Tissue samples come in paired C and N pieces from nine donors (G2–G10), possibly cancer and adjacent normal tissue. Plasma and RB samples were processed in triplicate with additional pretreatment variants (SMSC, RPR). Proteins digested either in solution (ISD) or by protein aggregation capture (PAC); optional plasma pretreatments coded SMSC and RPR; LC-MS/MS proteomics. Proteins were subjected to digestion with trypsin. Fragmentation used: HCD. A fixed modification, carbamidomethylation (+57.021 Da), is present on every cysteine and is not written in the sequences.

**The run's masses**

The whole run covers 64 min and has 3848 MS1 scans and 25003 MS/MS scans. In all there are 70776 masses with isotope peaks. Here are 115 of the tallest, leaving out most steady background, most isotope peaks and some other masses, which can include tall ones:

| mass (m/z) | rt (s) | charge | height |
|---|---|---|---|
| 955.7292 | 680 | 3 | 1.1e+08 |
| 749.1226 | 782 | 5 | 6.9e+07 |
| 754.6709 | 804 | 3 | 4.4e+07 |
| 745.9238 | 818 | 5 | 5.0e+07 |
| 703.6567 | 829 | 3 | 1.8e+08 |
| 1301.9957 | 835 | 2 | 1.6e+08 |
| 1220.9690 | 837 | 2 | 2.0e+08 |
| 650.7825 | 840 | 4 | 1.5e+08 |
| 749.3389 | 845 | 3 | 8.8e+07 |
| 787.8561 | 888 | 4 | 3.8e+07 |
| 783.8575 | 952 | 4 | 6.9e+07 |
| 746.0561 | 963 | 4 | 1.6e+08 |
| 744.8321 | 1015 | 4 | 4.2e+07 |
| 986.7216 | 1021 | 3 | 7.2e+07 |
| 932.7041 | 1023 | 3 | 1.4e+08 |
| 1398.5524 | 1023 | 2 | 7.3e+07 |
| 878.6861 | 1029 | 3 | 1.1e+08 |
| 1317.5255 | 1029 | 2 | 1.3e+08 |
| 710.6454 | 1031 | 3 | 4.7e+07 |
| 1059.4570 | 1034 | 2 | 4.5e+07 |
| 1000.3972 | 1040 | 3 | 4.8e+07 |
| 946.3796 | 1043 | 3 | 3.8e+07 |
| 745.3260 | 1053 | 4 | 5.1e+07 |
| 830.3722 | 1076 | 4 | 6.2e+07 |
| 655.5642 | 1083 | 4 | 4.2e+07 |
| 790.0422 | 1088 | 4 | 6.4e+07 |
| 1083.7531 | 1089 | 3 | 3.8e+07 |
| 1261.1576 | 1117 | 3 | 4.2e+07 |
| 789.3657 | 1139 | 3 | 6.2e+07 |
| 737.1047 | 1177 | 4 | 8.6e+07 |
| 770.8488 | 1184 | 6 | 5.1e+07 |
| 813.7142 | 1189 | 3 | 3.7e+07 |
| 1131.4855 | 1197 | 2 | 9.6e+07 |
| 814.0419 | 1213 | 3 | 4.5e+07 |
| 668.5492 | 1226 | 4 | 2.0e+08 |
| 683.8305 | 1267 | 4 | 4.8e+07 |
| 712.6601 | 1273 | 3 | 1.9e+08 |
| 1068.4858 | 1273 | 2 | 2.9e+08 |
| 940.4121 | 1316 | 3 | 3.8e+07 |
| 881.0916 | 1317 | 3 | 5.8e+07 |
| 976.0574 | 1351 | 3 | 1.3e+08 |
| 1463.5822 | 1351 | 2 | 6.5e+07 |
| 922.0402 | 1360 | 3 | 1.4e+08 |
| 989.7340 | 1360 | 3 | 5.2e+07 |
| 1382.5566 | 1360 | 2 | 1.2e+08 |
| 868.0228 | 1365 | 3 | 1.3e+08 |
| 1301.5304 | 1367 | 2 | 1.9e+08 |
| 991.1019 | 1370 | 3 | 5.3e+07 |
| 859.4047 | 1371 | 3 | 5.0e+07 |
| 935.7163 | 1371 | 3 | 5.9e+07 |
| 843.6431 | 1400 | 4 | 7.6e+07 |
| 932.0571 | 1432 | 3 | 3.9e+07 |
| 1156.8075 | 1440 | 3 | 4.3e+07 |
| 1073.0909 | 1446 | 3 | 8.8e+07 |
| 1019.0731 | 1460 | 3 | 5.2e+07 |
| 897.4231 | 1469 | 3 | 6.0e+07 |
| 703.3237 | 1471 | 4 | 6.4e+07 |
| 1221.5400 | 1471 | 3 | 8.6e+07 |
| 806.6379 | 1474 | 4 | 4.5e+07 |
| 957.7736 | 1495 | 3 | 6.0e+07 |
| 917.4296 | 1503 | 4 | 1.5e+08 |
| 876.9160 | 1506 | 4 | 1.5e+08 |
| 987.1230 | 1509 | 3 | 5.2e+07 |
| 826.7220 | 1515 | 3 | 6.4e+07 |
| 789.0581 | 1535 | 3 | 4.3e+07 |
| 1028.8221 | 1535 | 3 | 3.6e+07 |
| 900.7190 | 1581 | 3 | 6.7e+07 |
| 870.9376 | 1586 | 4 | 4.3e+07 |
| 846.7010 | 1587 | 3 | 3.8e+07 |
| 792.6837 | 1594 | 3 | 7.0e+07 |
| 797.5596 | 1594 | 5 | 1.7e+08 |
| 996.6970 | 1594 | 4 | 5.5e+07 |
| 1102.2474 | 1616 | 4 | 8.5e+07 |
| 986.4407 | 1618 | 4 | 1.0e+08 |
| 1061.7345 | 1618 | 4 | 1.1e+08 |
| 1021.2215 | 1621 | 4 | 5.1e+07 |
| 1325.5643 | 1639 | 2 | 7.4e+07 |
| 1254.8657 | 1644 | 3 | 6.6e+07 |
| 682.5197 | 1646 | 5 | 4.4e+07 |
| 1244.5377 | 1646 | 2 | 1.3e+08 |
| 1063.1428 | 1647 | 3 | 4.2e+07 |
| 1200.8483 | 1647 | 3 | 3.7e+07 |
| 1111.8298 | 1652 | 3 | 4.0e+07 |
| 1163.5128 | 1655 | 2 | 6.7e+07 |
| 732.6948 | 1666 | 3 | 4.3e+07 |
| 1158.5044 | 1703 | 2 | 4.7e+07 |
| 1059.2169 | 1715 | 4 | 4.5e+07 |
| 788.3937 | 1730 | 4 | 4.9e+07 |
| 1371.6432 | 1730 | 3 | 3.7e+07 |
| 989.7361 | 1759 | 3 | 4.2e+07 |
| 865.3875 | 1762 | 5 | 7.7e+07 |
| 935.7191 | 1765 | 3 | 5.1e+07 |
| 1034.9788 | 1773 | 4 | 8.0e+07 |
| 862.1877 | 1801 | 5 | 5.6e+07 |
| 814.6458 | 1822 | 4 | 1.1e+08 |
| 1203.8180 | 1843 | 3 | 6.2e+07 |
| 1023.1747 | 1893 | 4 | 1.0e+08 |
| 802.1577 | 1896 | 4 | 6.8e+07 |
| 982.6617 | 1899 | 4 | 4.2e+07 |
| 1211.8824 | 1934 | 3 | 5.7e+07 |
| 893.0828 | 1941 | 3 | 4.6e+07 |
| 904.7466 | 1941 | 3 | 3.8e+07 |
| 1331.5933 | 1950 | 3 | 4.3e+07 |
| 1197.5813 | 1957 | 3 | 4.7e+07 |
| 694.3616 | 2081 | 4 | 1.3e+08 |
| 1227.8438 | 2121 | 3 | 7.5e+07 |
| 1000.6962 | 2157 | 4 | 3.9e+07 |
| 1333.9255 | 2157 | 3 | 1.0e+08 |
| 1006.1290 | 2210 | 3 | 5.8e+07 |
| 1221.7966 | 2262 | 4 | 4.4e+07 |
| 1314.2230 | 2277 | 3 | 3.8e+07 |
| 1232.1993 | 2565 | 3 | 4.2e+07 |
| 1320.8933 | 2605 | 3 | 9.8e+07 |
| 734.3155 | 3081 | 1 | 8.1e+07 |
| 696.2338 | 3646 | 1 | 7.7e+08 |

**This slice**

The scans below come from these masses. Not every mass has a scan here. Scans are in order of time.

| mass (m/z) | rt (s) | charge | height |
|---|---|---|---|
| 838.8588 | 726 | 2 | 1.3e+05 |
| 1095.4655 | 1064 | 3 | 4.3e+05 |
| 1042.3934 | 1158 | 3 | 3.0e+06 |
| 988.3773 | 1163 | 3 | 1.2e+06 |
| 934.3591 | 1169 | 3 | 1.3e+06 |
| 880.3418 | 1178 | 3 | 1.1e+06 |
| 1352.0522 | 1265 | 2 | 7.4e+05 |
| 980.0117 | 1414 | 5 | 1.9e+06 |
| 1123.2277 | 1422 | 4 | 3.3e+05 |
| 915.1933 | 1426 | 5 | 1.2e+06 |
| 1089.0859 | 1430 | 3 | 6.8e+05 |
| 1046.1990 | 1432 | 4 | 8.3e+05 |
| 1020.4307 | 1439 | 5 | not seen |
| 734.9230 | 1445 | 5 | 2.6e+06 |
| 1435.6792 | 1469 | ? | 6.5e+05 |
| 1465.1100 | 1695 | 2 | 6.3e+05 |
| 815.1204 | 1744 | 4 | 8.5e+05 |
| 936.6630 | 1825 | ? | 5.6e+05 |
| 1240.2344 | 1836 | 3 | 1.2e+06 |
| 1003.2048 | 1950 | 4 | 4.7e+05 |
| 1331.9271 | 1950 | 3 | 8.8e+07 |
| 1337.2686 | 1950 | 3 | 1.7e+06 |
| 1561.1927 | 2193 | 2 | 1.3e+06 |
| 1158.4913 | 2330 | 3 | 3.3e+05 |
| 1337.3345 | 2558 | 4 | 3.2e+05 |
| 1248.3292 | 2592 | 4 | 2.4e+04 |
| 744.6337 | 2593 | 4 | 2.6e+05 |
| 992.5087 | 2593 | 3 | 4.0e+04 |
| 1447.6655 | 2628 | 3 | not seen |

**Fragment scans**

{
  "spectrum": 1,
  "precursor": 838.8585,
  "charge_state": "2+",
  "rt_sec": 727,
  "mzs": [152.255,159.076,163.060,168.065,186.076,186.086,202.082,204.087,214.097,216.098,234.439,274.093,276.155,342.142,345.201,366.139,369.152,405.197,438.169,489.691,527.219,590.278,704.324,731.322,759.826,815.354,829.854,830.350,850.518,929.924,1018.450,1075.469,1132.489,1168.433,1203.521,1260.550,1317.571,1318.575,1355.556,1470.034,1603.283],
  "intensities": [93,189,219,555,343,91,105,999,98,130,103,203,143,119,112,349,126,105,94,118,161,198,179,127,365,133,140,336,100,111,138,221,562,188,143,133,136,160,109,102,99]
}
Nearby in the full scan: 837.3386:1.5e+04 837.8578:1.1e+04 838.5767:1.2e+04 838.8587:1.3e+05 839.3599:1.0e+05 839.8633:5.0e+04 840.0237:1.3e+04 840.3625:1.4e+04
Candidates, best first: {"SAGGSGGAGGGEQNGQEEK": 0.99}
Annotated peaks: 159.076 is b2; 186.086 is int GQ; 202.082 is int GGS; 216.098 is b3; 276.155 is y2; 342.142 is b5-18; 405.197 is y3; 527.219 is b8-18; 590.278 is y5; 704.324 is y6; 731.322 is y16(2+); 759.826 is y17(2+); 815.354 is y7-17; 829.854 is prec-18(2+); 830.350 is prec-17(2+); 1018.450 is y9; 1075.469 is y10; 1132.489 is y11; 1203.521 is y12; 1260.550 is y13; 1317.571 is y14; 1318.575 is y14 iso1

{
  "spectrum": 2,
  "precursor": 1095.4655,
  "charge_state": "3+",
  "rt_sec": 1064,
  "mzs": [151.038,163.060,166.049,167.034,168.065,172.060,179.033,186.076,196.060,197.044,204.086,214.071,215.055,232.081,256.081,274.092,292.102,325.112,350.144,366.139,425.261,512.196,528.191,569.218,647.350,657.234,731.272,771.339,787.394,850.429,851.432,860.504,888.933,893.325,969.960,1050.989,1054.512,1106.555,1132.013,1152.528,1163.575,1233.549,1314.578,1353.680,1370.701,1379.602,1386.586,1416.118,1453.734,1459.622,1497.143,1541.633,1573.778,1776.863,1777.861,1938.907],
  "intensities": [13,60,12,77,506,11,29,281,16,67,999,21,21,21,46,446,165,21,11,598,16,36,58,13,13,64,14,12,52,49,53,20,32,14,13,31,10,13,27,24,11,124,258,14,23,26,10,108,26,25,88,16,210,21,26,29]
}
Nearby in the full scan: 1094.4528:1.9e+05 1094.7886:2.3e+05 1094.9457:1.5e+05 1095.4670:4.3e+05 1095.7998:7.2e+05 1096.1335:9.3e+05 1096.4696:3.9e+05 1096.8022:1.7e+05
Candidates, best first: none found

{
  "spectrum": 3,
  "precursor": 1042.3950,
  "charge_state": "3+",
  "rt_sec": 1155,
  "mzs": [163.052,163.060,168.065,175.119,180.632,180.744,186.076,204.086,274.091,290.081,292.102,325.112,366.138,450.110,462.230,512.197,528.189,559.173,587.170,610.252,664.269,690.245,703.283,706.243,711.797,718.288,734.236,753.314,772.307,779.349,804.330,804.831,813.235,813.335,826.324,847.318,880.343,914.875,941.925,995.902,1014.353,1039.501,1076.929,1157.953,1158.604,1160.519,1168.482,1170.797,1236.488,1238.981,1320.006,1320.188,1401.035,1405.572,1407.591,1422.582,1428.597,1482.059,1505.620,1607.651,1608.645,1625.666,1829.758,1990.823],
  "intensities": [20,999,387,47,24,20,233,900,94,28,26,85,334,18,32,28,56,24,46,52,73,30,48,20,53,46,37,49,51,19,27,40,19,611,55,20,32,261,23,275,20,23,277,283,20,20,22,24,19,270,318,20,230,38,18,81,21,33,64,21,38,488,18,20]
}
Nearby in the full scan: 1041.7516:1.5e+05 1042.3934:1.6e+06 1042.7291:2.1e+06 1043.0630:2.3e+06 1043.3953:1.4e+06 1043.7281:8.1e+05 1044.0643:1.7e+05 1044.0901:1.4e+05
Candidates, best first: {"CECHFLNGTER, glycosylated (about 1703 Da of glycan, composition uncertain)": 0.90}
Annotated peaks: 168.065 is oxonium HexNAc-2H2O; 175.119 is y1; 186.076 is oxonium HexNAc-H2O; 204.086 is oxonium HexNAc; 290.081 is b2; 366.138 is oxonium HexHexNAc; 450.110 is b3; 462.230 is y4; 528.189 is oxonium Hex2HexNAc; 559.173 is a4; 587.170 is b4; 610.252 is Y2(3+); 664.269 is Y3(3+); 706.243 is a5; 711.797 is Y0(2+); 718.288 is Y4(3+); 734.236 is b5; 772.307 is Y5(3+); 813.335 is Y1(2+); 847.318 is b6; 914.875 is Y2(2+); 995.902 is Y3(2+); 1076.929 is Y4(2+); 1157.953 is Y5(2+); 1422.582 is Y0; 1625.666 is Y1

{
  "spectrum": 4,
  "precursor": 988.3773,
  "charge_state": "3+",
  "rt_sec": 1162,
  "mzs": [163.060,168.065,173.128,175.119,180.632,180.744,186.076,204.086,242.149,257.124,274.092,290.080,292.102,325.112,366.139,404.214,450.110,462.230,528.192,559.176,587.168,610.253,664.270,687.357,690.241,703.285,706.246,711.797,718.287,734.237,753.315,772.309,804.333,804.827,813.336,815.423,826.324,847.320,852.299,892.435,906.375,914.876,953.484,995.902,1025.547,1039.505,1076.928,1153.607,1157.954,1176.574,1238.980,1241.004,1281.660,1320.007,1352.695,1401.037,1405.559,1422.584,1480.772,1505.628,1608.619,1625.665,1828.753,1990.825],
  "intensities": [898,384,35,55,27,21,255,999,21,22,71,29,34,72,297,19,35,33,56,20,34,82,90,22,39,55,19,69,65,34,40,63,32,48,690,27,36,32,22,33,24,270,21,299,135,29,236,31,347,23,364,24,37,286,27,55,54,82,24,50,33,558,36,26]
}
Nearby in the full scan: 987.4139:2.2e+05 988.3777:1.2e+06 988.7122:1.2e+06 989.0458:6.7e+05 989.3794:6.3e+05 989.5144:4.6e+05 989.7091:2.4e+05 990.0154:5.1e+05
Candidates, best first: {"CECHFLNGTER carrying about 1541 Da of N-glycan of unsettled composition": 0.90}
Annotated peaks: 168.065 is oxonium HexNAc-2H2O; 175.119 is y1; 186.076 is oxonium HexNAc-H2O; 204.086 is oxonium HexNAc; 290.080 is b2; 366.139 is oxonium HexHexNAc; 450.110 is b3; 462.230 is y4; 528.192 is oxonium Hex2HexNAc; 559.176 is a4; 587.168 is b4; 610.253 is Y2(3+); 664.270 is Y3(3+); 706.246 is a5; 711.797 is Y0(2+); 718.287 is Y4(3+); 734.237 is b5; 772.309 is Y5(3+); 813.336 is Y1(2+); 847.320 is b6; 914.876 is Y2(2+); 995.902 is Y3(2+); 1076.928 is Y4(2+); 1157.954 is Y5(2+); 1422.584 is Y0; 1625.665 is Y1; 1828.753 is Y2

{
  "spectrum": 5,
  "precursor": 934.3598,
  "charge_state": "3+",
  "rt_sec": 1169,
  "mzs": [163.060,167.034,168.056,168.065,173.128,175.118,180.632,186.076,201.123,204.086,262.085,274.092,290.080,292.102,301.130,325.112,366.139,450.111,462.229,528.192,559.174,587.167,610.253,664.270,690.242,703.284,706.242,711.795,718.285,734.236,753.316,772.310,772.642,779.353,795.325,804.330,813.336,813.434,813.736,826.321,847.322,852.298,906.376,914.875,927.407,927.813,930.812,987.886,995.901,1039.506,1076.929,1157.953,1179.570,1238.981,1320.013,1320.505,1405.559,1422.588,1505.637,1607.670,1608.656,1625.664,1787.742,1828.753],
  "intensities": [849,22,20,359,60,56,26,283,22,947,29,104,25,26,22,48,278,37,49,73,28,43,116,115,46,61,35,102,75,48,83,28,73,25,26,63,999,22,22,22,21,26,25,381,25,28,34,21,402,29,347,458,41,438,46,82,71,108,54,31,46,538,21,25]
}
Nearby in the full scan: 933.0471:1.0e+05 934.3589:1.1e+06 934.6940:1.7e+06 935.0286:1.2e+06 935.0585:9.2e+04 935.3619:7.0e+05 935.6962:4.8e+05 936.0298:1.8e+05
Candidates, best first: {"CECHFLNGTER with an N-glycan of about 1378 Da, composition not settled": 0.90}
Annotated peaks: 168.065 is oxonium HexNAc-2H2O; 175.118 is y1; 186.076 is oxonium HexNAc-H2O; 204.086 is oxonium HexNAc; 262.085 is a2; 290.080 is b2; 366.139 is oxonium HexHexNAc; 450.111 is b3; 462.229 is y4; 528.192 is oxonium Hex2HexNAc; 559.174 is a4; 587.167 is b4; 610.253 is Y2(3+); 664.270 is Y3(3+); 706.242 is a5; 711.795 is Y0(2+); 718.285 is Y4(3+); 734.236 is b5; 772.310 is Y5(3+); 772.642 is Y5(3+) iso1; 813.336 is Y1(2+); 847.322 is b6; 914.875 is Y2(2+); 995.901 is Y3(2+); 1076.929 is Y4(2+); 1157.953 is Y5(2+); 1422.588 is Y0; 1625.664 is Y1; 1828.753 is Y2

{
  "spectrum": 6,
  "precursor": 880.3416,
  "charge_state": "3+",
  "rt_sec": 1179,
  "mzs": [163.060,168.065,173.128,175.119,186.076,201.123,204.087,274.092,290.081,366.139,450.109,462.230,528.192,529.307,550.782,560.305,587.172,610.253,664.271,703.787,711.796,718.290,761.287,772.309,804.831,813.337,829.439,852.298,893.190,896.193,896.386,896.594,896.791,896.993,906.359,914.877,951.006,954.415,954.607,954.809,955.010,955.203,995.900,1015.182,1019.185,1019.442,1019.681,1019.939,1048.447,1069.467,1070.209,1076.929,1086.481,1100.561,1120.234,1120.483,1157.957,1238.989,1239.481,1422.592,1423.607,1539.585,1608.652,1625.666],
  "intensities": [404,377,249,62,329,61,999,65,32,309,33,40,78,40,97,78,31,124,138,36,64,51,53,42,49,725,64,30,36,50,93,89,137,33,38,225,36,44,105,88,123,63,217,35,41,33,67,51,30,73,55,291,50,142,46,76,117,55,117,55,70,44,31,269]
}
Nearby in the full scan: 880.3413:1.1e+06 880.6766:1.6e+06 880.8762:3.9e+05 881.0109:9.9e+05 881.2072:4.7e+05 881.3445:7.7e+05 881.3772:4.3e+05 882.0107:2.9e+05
Candidates, best first: {"CECHFLNGTER, glycosylated (about 1216 Da of glycan, composition uncertain)": 0.90}
Annotated peaks: 168.065 is oxonium HexNAc-2H2O; 175.119 is y1; 186.076 is oxonium HexNAc-H2O; 204.087 is oxonium HexNAc; 290.081 is b2; 366.139 is oxonium HexHexNAc; 450.109 is b3; 462.230 is y4; 528.192 is oxonium Hex2HexNAc; 587.172 is b4; 610.253 is Y2(3+); 664.271 is Y3(3+); 711.796 is Y0(2+); 718.290 is Y4(3+); 772.309 is Y5(3+); 813.337 is Y1(2+); 914.877 is Y2(2+); 995.900 is Y3(2+); 1076.929 is Y4(2+); 1157.957 is Y5(2+); 1422.592 is Y0; 1625.666 is Y1

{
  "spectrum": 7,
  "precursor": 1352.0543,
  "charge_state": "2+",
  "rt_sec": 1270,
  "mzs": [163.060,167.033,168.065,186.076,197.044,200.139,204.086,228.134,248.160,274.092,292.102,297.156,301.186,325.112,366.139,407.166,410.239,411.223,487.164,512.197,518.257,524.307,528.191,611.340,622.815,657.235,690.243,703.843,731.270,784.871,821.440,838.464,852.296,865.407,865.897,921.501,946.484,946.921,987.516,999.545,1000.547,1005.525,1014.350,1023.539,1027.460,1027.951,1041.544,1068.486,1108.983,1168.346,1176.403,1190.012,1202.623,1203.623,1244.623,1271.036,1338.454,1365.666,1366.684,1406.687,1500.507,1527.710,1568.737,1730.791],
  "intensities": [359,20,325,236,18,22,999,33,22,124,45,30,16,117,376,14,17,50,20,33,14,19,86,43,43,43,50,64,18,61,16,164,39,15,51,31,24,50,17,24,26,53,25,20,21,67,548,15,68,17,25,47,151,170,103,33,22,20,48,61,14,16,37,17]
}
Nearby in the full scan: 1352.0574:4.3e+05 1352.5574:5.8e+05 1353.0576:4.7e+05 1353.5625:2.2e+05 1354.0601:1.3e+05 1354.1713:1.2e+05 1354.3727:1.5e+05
Candidates, best first: {"NISIYTK, glycosylated (about 1865 Da of glycan, composition uncertain)": 0.90}
Annotated peaks: 168.065 is oxonium HexNAc-2H2O; 186.076 is oxonium HexNAc-H2O; 200.139 is a2; 204.086 is oxonium HexNAc; 228.134 is b2; 248.160 is y2; 297.156 is b3-18; 366.139 is oxonium HexHexNAc; 410.239 is b4-18; 411.223 is y3; 524.307 is y4; 528.191 is oxonium Hex2HexNAc; 611.340 is y5; 622.815 is Y2(2+); 703.843 is Y3(2+); 784.871 is Y4(2+); 838.464 is Y0; 865.897 is Y5(2+); 1041.544 is Y1; 1244.623 is Y2; 1406.687 is Y3; 1568.737 is Y4; 1730.791 is Y5

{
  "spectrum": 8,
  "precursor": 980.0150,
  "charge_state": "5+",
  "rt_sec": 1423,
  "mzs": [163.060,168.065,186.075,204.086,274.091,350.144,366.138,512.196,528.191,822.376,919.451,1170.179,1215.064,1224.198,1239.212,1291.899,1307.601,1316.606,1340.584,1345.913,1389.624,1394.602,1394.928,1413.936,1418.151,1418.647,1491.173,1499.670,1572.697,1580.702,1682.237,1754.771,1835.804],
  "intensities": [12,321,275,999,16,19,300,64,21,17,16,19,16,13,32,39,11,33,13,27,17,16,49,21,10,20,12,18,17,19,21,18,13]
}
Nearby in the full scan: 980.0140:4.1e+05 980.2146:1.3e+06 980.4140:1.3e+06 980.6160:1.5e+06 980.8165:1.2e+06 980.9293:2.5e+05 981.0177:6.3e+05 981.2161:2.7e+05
Candidates, best first: no peptide assigned

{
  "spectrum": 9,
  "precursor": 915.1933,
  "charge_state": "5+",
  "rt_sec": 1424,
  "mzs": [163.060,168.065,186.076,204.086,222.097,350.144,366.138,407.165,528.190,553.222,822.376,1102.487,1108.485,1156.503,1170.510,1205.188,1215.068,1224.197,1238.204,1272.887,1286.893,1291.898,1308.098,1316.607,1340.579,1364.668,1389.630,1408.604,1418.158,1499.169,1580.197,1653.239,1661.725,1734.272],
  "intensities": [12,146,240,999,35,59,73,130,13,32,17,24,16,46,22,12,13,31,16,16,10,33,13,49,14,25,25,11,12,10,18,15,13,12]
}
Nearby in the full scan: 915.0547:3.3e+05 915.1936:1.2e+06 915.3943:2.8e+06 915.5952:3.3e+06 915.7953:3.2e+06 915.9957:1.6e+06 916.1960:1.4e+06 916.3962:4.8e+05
Candidates, best first: no confident match

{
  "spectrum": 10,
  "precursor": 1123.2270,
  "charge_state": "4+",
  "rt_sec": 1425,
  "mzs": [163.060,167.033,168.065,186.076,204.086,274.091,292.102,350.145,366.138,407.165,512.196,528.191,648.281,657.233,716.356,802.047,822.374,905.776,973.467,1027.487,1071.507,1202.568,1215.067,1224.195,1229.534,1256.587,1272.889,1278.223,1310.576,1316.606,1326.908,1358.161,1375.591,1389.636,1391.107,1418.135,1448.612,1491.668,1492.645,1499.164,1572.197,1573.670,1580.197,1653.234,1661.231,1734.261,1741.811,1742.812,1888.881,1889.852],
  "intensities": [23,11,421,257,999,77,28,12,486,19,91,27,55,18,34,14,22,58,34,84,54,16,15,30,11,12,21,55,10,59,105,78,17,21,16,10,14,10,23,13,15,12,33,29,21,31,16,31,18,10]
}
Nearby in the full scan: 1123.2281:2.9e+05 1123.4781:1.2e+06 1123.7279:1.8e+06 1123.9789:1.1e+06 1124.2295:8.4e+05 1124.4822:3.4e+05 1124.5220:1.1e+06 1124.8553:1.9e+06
Candidates, best first: unidentified

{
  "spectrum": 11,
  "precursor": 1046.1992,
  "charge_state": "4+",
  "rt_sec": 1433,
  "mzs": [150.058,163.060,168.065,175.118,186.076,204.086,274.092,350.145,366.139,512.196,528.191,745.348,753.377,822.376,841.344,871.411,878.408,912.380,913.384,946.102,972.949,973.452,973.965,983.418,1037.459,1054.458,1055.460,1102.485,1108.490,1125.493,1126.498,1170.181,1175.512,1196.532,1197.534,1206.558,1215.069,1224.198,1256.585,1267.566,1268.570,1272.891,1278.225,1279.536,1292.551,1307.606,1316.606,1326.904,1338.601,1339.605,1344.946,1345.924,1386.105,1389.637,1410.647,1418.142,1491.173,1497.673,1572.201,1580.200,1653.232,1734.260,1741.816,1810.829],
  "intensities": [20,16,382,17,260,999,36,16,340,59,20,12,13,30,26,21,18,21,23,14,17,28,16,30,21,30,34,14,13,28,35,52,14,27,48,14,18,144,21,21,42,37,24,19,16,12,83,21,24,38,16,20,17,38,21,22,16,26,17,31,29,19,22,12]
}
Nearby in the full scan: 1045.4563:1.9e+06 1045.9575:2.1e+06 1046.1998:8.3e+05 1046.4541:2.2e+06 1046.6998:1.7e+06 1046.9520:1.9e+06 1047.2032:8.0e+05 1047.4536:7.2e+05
Candidates, best first: unknown

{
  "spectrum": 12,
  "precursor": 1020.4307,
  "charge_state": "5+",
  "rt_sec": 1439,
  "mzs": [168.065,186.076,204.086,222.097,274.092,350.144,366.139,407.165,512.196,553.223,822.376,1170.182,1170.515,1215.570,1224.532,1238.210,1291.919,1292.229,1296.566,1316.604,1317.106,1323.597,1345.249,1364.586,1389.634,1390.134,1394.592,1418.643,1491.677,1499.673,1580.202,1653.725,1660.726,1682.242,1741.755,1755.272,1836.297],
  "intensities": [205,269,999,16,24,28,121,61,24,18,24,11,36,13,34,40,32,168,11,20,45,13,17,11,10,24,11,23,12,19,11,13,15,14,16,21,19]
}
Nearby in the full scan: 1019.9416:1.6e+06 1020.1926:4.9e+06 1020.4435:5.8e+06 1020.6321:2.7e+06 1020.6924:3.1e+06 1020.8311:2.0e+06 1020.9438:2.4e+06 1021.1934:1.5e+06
Candidates, best first: no peptide assigned

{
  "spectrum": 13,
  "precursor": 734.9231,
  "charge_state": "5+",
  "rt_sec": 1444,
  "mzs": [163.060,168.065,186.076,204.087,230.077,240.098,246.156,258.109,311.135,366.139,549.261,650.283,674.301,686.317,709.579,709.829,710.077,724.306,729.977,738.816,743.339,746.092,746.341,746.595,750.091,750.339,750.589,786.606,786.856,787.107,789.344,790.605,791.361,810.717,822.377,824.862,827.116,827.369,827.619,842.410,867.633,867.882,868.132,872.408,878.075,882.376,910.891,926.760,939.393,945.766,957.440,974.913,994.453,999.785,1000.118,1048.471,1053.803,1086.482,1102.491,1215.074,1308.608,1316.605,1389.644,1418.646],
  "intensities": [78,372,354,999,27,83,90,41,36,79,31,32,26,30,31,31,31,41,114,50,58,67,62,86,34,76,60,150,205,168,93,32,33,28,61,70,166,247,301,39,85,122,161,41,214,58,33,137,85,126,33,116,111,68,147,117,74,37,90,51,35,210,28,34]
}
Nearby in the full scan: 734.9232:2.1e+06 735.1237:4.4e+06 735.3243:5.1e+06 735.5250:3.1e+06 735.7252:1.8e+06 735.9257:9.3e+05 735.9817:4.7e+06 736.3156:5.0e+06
Candidates, best first: unassigned

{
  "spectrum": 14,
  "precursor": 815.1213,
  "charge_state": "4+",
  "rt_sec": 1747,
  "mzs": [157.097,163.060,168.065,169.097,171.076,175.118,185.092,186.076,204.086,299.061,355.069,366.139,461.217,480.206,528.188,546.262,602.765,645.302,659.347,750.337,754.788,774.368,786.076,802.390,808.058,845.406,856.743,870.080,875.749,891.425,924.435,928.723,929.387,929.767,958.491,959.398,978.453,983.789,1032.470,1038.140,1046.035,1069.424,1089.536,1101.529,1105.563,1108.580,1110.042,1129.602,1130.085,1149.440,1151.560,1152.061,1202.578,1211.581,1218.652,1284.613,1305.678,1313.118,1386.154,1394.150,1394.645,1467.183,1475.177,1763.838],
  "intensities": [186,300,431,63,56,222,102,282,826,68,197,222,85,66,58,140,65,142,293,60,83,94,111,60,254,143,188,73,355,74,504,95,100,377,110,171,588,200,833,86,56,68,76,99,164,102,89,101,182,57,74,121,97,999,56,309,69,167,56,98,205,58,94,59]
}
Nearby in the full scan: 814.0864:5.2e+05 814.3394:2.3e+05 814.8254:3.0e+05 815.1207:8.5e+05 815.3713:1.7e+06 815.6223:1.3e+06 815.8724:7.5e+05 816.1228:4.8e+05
Candidates, best first: {"EDVYRN[Glycan:HexNAc2Hex3Fuc1]HSIFLADINQER": 0.90}
Annotated peaks: 168.065 is oxonium HexNAc-2H2O; 175.118 is y1; 186.076 is oxonium HexNAc-H2O; 204.086 is oxonium HexNAc; 366.139 is oxonium HexHexNAc; 528.188 is oxonium Hex2HexNAc; 546.262 is y4; 645.302 is b5-18; 659.347 is y5; 774.368 is y6; 808.058 is Y1(3+); 845.406 is y7; 856.743 is Y1+Fuc(3+); 875.749 is Y2(3+); 924.435 is Y2+Fuc(3+); 929.767 is Y3(3+); 958.491 is y8; 983.789 is Y4(3+); 1105.563 is y9; 1110.042 is Y0(2+); 1211.581 is Y1(2+); 1218.652 is y10; 1284.613 is Y1+Fuc(2+); 1305.678 is y11; 1313.118 is Y2(2+); 1386.154 is Y2+Fuc(2+); 1394.150 is Y3(2+); 1394.645 is Y3(2+) iso1; 1475.177 is Y4(2+)

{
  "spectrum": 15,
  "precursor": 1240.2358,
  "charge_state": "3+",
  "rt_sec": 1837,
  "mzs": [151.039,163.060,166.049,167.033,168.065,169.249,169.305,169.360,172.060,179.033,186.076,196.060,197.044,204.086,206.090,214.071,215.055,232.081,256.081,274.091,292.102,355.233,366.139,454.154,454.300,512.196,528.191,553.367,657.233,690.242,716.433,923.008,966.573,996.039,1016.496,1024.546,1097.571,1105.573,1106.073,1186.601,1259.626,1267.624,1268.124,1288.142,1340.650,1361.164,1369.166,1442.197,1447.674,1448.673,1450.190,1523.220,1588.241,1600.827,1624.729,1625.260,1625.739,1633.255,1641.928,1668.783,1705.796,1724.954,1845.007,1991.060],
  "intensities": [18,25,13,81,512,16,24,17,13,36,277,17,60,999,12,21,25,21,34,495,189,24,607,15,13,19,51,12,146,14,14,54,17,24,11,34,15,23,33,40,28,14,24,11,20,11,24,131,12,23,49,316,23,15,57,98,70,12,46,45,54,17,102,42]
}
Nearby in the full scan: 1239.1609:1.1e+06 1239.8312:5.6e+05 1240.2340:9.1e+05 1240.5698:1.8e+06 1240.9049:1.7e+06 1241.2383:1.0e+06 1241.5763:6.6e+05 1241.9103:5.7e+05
Candidates, best first: {"LLQVVYLHSNNITK with an N-glycan of about 2077 Da, composition not settled": 0.90}
Annotated peaks: 168.065 is oxonium HexNAc-2H2O; 186.076 is oxonium HexNAc-H2O; 204.086 is oxonium HexNAc; 355.233 is b3; 366.139 is oxonium HexHexNAc; 454.300 is b4; 512.196 is oxonium HexHexNAcFuc; 528.191 is oxonium Hex2HexNAc; 553.367 is b5; 716.433 is b6; 923.008 is Y1(2+); 966.573 is b8; 996.039 is Y1+Fuc(2+); 1024.546 is Y2(2+); 1097.571 is Y2+Fuc(2+); 1105.573 is Y3(2+); 1106.073 is Y3(2+) iso1; 1186.601 is Y4(2+); 1267.624 is Y5(2+); 1268.124 is Y5(2+) iso1; 1641.928 is Y0; 1845.007 is Y1; 1991.060 is Y1+Fuc

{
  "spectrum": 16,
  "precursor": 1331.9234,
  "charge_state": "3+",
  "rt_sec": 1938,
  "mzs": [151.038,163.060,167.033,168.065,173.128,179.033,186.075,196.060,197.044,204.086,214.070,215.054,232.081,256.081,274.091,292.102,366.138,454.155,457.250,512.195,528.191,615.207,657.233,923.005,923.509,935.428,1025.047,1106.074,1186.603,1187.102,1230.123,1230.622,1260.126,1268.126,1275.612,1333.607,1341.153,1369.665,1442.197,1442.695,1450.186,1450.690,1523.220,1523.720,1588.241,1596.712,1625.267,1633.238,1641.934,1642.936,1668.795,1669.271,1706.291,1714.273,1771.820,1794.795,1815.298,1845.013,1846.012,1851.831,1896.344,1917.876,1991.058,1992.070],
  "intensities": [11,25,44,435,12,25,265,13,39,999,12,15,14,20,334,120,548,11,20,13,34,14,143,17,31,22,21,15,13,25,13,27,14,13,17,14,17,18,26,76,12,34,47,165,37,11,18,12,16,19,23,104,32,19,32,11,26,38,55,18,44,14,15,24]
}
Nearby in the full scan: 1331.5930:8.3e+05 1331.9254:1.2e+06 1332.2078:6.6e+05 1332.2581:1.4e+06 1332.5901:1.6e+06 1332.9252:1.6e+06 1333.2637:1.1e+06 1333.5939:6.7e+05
Candidates, best first: none found

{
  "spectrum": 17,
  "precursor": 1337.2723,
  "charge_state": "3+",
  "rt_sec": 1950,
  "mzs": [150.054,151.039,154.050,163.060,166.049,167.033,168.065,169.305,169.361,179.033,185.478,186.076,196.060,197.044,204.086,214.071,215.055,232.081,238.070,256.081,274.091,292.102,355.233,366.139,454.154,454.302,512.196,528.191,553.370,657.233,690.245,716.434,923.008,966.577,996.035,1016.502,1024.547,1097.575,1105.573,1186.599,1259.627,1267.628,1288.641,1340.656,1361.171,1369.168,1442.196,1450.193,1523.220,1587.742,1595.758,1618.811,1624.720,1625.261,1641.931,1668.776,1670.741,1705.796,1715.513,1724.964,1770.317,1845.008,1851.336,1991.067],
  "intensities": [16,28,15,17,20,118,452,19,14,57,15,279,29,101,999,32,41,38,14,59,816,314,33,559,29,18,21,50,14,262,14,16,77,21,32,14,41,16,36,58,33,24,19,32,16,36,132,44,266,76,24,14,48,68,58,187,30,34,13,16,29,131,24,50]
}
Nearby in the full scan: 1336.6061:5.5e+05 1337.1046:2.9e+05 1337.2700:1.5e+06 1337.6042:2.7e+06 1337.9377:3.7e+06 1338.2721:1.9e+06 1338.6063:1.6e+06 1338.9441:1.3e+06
Candidates, best first: {"LLQVVYLHSNNITK carrying about 2368 Da of N-glycan of unsettled composition": 0.90}
Annotated peaks: 168.065 is oxonium HexNAc-2H2O; 186.076 is oxonium HexNAc-H2O; 204.086 is oxonium HexNAc; 274.091 is oxonium NeuAc-H2O; 292.102 is oxonium NeuAc; 355.233 is b3; 366.139 is oxonium HexHexNAc; 454.302 is b4; 512.196 is oxonium HexHexNAcFuc; 528.191 is oxonium Hex2HexNAc; 553.370 is b5; 657.233 is oxonium HexHexNAcNeuAc; 716.434 is b6; 923.008 is Y1(2+); 966.577 is b8; 996.035 is Y1+Fuc(2+); 1024.547 is Y2(2+); 1097.575 is Y2+Fuc(2+); 1105.573 is Y3(2+); 1186.599 is Y4(2+); 1267.628 is Y5(2+); 1641.931 is Y0; 1845.008 is Y1; 1991.067 is Y1+Fuc

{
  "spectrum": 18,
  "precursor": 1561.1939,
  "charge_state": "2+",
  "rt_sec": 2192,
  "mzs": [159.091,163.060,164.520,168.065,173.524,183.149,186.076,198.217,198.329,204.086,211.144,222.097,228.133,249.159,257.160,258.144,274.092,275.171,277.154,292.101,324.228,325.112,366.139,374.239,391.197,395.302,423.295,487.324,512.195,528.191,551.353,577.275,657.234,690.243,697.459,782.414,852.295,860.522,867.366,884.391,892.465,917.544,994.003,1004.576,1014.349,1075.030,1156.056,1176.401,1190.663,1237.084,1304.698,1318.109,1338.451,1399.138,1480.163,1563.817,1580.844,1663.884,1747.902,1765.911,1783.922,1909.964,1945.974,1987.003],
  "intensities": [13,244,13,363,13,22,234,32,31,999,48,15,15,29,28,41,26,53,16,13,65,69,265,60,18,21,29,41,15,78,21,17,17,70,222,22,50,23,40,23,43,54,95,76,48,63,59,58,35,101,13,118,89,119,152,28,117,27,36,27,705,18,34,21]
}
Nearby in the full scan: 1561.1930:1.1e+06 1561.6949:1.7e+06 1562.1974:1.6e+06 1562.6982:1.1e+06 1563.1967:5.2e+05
Candidates, best first: {"IYNWSGYPLLVQK with an N-glycan of about 1541 Da, composition not settled": 0.90}
Annotated peaks: 159.091 is Imm-W; 168.065 is oxonium HexNAc-2H2O; 183.149 is int PL-28; 186.076 is oxonium HexNAc-H2O; 204.086 is oxonium HexNAc; 211.144 is int PL; 228.133 is int VQ; 249.159 is a2; 257.160 is y2-18; 258.144 is y2-17; 275.171 is y2; 277.154 is b2; 324.228 is int PLL; 366.139 is oxonium HexHexNAc; 374.239 is y3; 391.197 is b3; 423.295 is int PLLV; 487.324 is y4; 528.191 is oxonium Hex2HexNAc; 551.353 is int PLLVQ; 577.275 is b4; 697.459 is y6; 860.522 is y7; 867.366 is b7-17; 884.391 is b7; 892.465 is Y1(2+); 917.544 is y8; 994.003 is Y2(2+); 1004.576 is y9; 1075.030 is Y3(2+); 1156.056 is Y4(2+); 1190.663 is y10; 1237.084 is Y5(2+); 1304.698 is y11; 1580.844 is Y0; 1783.922 is Y1; 1987.003 is Y2

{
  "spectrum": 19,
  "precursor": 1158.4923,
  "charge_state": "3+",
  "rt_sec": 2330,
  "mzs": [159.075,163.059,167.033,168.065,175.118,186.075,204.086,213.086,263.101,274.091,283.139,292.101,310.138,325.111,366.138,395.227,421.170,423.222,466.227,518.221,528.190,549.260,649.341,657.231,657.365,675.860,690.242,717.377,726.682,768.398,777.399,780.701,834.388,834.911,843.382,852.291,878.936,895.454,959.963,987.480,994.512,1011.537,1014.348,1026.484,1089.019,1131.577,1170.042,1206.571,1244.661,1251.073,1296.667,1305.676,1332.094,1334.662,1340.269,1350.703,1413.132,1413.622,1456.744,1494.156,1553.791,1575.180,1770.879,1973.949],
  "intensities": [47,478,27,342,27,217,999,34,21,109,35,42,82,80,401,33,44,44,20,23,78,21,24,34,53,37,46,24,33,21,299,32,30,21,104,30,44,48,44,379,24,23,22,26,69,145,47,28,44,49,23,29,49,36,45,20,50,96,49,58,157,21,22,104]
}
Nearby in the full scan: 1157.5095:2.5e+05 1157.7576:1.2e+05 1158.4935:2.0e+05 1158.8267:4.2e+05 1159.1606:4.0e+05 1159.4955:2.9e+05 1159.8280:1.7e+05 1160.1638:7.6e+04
Candidates, best first: {"SAFDPPDIPVCLLGNR, glycosylated (about 1703 Da of glycan, composition uncertain)": 0.90}
Annotated peaks: 159.075 is b2; 168.065 is oxonium HexNAc-2H2O; 175.118 is y1; 186.075 is oxonium HexNAc-H2O; 204.086 is oxonium HexNAc; 213.086 is int DP; 263.101 is int FD; 310.138 is int DPP; 366.138 is oxonium HexHexNAc; 421.170 is b4; 423.222 is int PPDI; 518.221 is b5; 528.190 is oxonium Hex2HexNAc; 675.860 is y12(2+); 834.388 is Y4(3+); 843.382 is b8; 987.480 is Y1(2+); 1089.019 is Y2(2+); 1170.042 is Y3(2+); 1251.073 is Y4(2+); 1332.094 is Y5(2+); 1350.703 is y12; 1770.879 is Y0; 1973.949 is Y1

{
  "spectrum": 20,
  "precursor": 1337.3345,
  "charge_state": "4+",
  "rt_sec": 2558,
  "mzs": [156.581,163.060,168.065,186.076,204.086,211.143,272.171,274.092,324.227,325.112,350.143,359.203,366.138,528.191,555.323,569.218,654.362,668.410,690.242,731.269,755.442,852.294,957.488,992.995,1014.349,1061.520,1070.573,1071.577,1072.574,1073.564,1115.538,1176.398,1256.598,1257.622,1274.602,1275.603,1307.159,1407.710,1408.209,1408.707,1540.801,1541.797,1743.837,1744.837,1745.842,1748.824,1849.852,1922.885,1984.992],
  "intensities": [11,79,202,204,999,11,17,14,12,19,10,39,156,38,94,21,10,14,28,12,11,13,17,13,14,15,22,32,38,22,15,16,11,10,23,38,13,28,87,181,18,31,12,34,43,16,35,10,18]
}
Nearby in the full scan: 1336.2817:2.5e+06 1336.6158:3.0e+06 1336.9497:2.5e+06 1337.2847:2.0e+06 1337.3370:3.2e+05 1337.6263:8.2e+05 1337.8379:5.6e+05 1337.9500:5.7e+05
Candidates, best first: no confident match

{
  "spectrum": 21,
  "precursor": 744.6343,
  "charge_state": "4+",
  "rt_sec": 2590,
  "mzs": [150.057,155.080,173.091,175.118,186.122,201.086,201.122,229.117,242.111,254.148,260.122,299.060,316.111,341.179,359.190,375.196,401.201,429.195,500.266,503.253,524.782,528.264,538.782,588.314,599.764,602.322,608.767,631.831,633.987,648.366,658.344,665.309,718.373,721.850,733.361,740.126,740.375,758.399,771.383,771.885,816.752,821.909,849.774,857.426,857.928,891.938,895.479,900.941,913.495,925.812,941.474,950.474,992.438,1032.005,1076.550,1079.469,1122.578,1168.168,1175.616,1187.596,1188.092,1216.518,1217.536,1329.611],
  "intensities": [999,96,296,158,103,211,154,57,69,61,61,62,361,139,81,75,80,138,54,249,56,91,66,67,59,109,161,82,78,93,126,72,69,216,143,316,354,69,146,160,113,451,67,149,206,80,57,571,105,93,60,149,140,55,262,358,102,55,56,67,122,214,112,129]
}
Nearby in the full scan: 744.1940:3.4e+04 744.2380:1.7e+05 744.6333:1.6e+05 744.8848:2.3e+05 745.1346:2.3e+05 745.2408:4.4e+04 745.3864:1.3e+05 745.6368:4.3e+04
Candidates, best first: {"AEDLVGKSLYVSATVILHSGSDMVQAER": 0.99}
Annotated peaks: 173.091 is a2; 175.118 is y1; 186.122 is int GK; 201.086 is b2; 201.122 is int SL; 229.117 is int DL; 242.111 is int SAT-18; 260.122 is int SAT; 316.111 is b3; 359.190 is int VSAT; 375.196 is y3; 401.201 is a4; 429.195 is b4; 500.266 is a5; 503.253 is y4; 528.264 is b5; 538.782 is b10(2+); 588.314 is b11(2+); 599.764 is y11-18(2+); 602.322 is y5; 608.767 is y11(2+); 631.831 is b12(2+); 633.987 is y18(3+); 658.344 is b13-18(2+); 665.309 is y12(2+); 721.850 is y13(2+); 733.361 is y6; 740.126 is prec-18(4+); 740.375 is prec-17(4+); 758.399 is b15-18(2+); 771.383 is y14(2+); 771.885 is y14(2+) iso1; 816.752 is y23(3+); 821.909 is y15(2+); 849.774 is y24(3+); 857.426 is y16(2+); 857.928 is y16(2+) iso1; 891.938 is y17-18(2+); 895.479 is b9-18; 900.941 is y17(2+); 913.495 is b9; 925.812 is y26(3+); 941.474 is y18-18(2+); 950.474 is y18(2+); 992.438 is y9; 1032.005 is y19(2+); 1076.550 is b10; 1079.469 is y10; 1175.616 is b11; 1187.596 is b23(2+); 1188.092 is b23(2+) iso1; 1216.518 is y11; 1329.611 is y12

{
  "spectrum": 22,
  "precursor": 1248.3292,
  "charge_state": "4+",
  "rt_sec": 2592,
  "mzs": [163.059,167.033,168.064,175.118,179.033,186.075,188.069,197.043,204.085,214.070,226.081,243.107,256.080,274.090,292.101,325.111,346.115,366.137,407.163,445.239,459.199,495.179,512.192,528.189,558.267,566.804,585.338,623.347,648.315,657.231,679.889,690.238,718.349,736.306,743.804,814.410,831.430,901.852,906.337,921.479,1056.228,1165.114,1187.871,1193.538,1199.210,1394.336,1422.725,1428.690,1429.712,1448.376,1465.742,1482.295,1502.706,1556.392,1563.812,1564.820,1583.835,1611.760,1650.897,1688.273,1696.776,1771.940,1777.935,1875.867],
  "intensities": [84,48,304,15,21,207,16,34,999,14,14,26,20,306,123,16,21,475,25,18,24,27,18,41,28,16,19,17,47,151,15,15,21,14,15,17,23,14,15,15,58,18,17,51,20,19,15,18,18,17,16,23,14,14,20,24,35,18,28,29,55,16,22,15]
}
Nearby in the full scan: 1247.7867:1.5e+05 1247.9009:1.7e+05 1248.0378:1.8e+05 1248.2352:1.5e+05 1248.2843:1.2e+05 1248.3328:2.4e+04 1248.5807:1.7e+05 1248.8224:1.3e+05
Candidates, best first: none found

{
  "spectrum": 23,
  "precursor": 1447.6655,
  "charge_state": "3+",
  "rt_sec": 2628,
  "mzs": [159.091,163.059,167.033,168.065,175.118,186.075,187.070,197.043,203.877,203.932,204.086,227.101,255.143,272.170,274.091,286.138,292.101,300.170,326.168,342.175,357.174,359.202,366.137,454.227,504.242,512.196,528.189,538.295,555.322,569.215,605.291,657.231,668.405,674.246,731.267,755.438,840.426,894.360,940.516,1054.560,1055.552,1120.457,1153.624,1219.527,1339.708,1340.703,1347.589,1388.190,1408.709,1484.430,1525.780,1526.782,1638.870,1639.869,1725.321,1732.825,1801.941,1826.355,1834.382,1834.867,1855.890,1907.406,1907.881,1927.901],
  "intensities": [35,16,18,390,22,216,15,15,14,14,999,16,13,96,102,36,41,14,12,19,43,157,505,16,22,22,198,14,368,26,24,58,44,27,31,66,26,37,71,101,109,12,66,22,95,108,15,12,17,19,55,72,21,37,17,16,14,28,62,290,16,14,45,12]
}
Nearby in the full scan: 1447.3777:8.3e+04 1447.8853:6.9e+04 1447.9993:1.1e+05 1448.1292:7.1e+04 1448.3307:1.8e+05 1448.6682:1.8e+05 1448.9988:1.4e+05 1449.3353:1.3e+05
Candidates, best first: {"DAVAFTCEPEVQNTTYLWWVNGQSLPVSPR plus an N-glycan near 876 Da; its composition is open": 0.90}
Annotated peaks: 159.091 is Imm-W; 168.065 is oxonium HexNAc-2H2O; 175.118 is y1; 186.075 is oxonium HexNAc-H2O; 187.070 is b2; 204.086 is oxonium HexNAc; 227.101 is int EP; 255.143 is y2-17; 272.170 is y2; 286.138 is b3; 300.170 is int LW; 326.168 is int PEV; 342.175 is y3-17; 357.174 is b4; 359.202 is y3; 366.137 is oxonium HexHexNAc; 454.227 is int PEVQ; 504.242 is b5; 512.196 is oxonium HexHexNAcFuc; 528.189 is oxonium Hex2HexNAc; 538.295 is y5-17; 555.322 is y5; 605.291 is b6; 668.405 is y6; 755.438 is y7; 894.360 is b8; 940.516 is y9; 1054.560 is y10; 1120.457 is b10; 1153.624 is y11; 1219.527 is b11; 1339.708 is y12; 1340.703 is y12 iso1; 1347.589 is b12; 1525.780 is y13; 1526.782 is y13 iso1; 1638.870 is y14; 1639.869 is y14 iso1; 1732.825 is Y0(2+); 1801.941 is y15; 1834.382 is Y1(2+); 1907.406 is Y1+Fuc(2+)

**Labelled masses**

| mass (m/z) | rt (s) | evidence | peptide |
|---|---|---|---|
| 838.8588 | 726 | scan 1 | SAGGSGGAGGGEQNGQEEK |
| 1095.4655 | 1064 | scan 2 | unknown |
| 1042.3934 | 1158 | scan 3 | CECHFLNGTER with an N-glycan of about 1703 Da, composition not settled |
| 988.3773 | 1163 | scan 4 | CECHFLNGTER with an N-glycan of about 1541 Da, composition not settled |
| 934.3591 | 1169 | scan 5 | CECHFLNGTER, glycosylated (about 1378 Da of glycan, composition uncertain) |
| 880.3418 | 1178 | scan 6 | CECHFLNGTER with an N-glycan of about 1216 Da, composition not settled |
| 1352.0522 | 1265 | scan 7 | NISIYTK, glycosylated (about 1865 Da of glycan, composition uncertain) |
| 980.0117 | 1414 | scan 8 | unknown |
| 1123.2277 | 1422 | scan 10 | unknown |
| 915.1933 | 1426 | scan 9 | unknown |
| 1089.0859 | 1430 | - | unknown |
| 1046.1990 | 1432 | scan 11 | unknown |
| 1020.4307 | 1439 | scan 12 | unknown |
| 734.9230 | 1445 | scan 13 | unknown |
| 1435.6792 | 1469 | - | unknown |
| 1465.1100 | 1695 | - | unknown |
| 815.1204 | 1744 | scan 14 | EDVYRN[Glycan:HexNAc2Hex3Fuc1]HSIFLADINQER |
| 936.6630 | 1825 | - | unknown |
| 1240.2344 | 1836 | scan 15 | LLQVVYLHSNNITK, glycosylated (about 2077 Da of glycan, composition uncertain) |
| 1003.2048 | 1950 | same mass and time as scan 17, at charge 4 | LLQVVYLHSNNITK carrying about 2368 Da of N-glycan of unsettled composition |
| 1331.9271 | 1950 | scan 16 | unknown |
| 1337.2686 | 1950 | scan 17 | LLQVVYLHSNNITK carrying about 2368 Da of N-glycan of unsettled composition |
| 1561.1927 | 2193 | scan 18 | IYNWSGYPLLVQK with an N-glycan of about 1541 Da, composition not settled |
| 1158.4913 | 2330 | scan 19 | SAFDPPDIPVCLLGNR with an N-glycan of about 1703 Da, composition not settled |
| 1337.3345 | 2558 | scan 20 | unknown |
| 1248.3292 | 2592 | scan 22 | unknown |
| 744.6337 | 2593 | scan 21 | AEDLVGKSLYVSATVILHSGSDMVQAER |
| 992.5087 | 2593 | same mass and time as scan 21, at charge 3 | AEDLVGKSLYVSATVILHSGSDMVQAER |
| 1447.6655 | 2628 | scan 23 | DAVAFTCEPEVQNTTYLWWVNGQSLPVSPR, glycosylated (about 876 Da of glycan, composition uncertain) |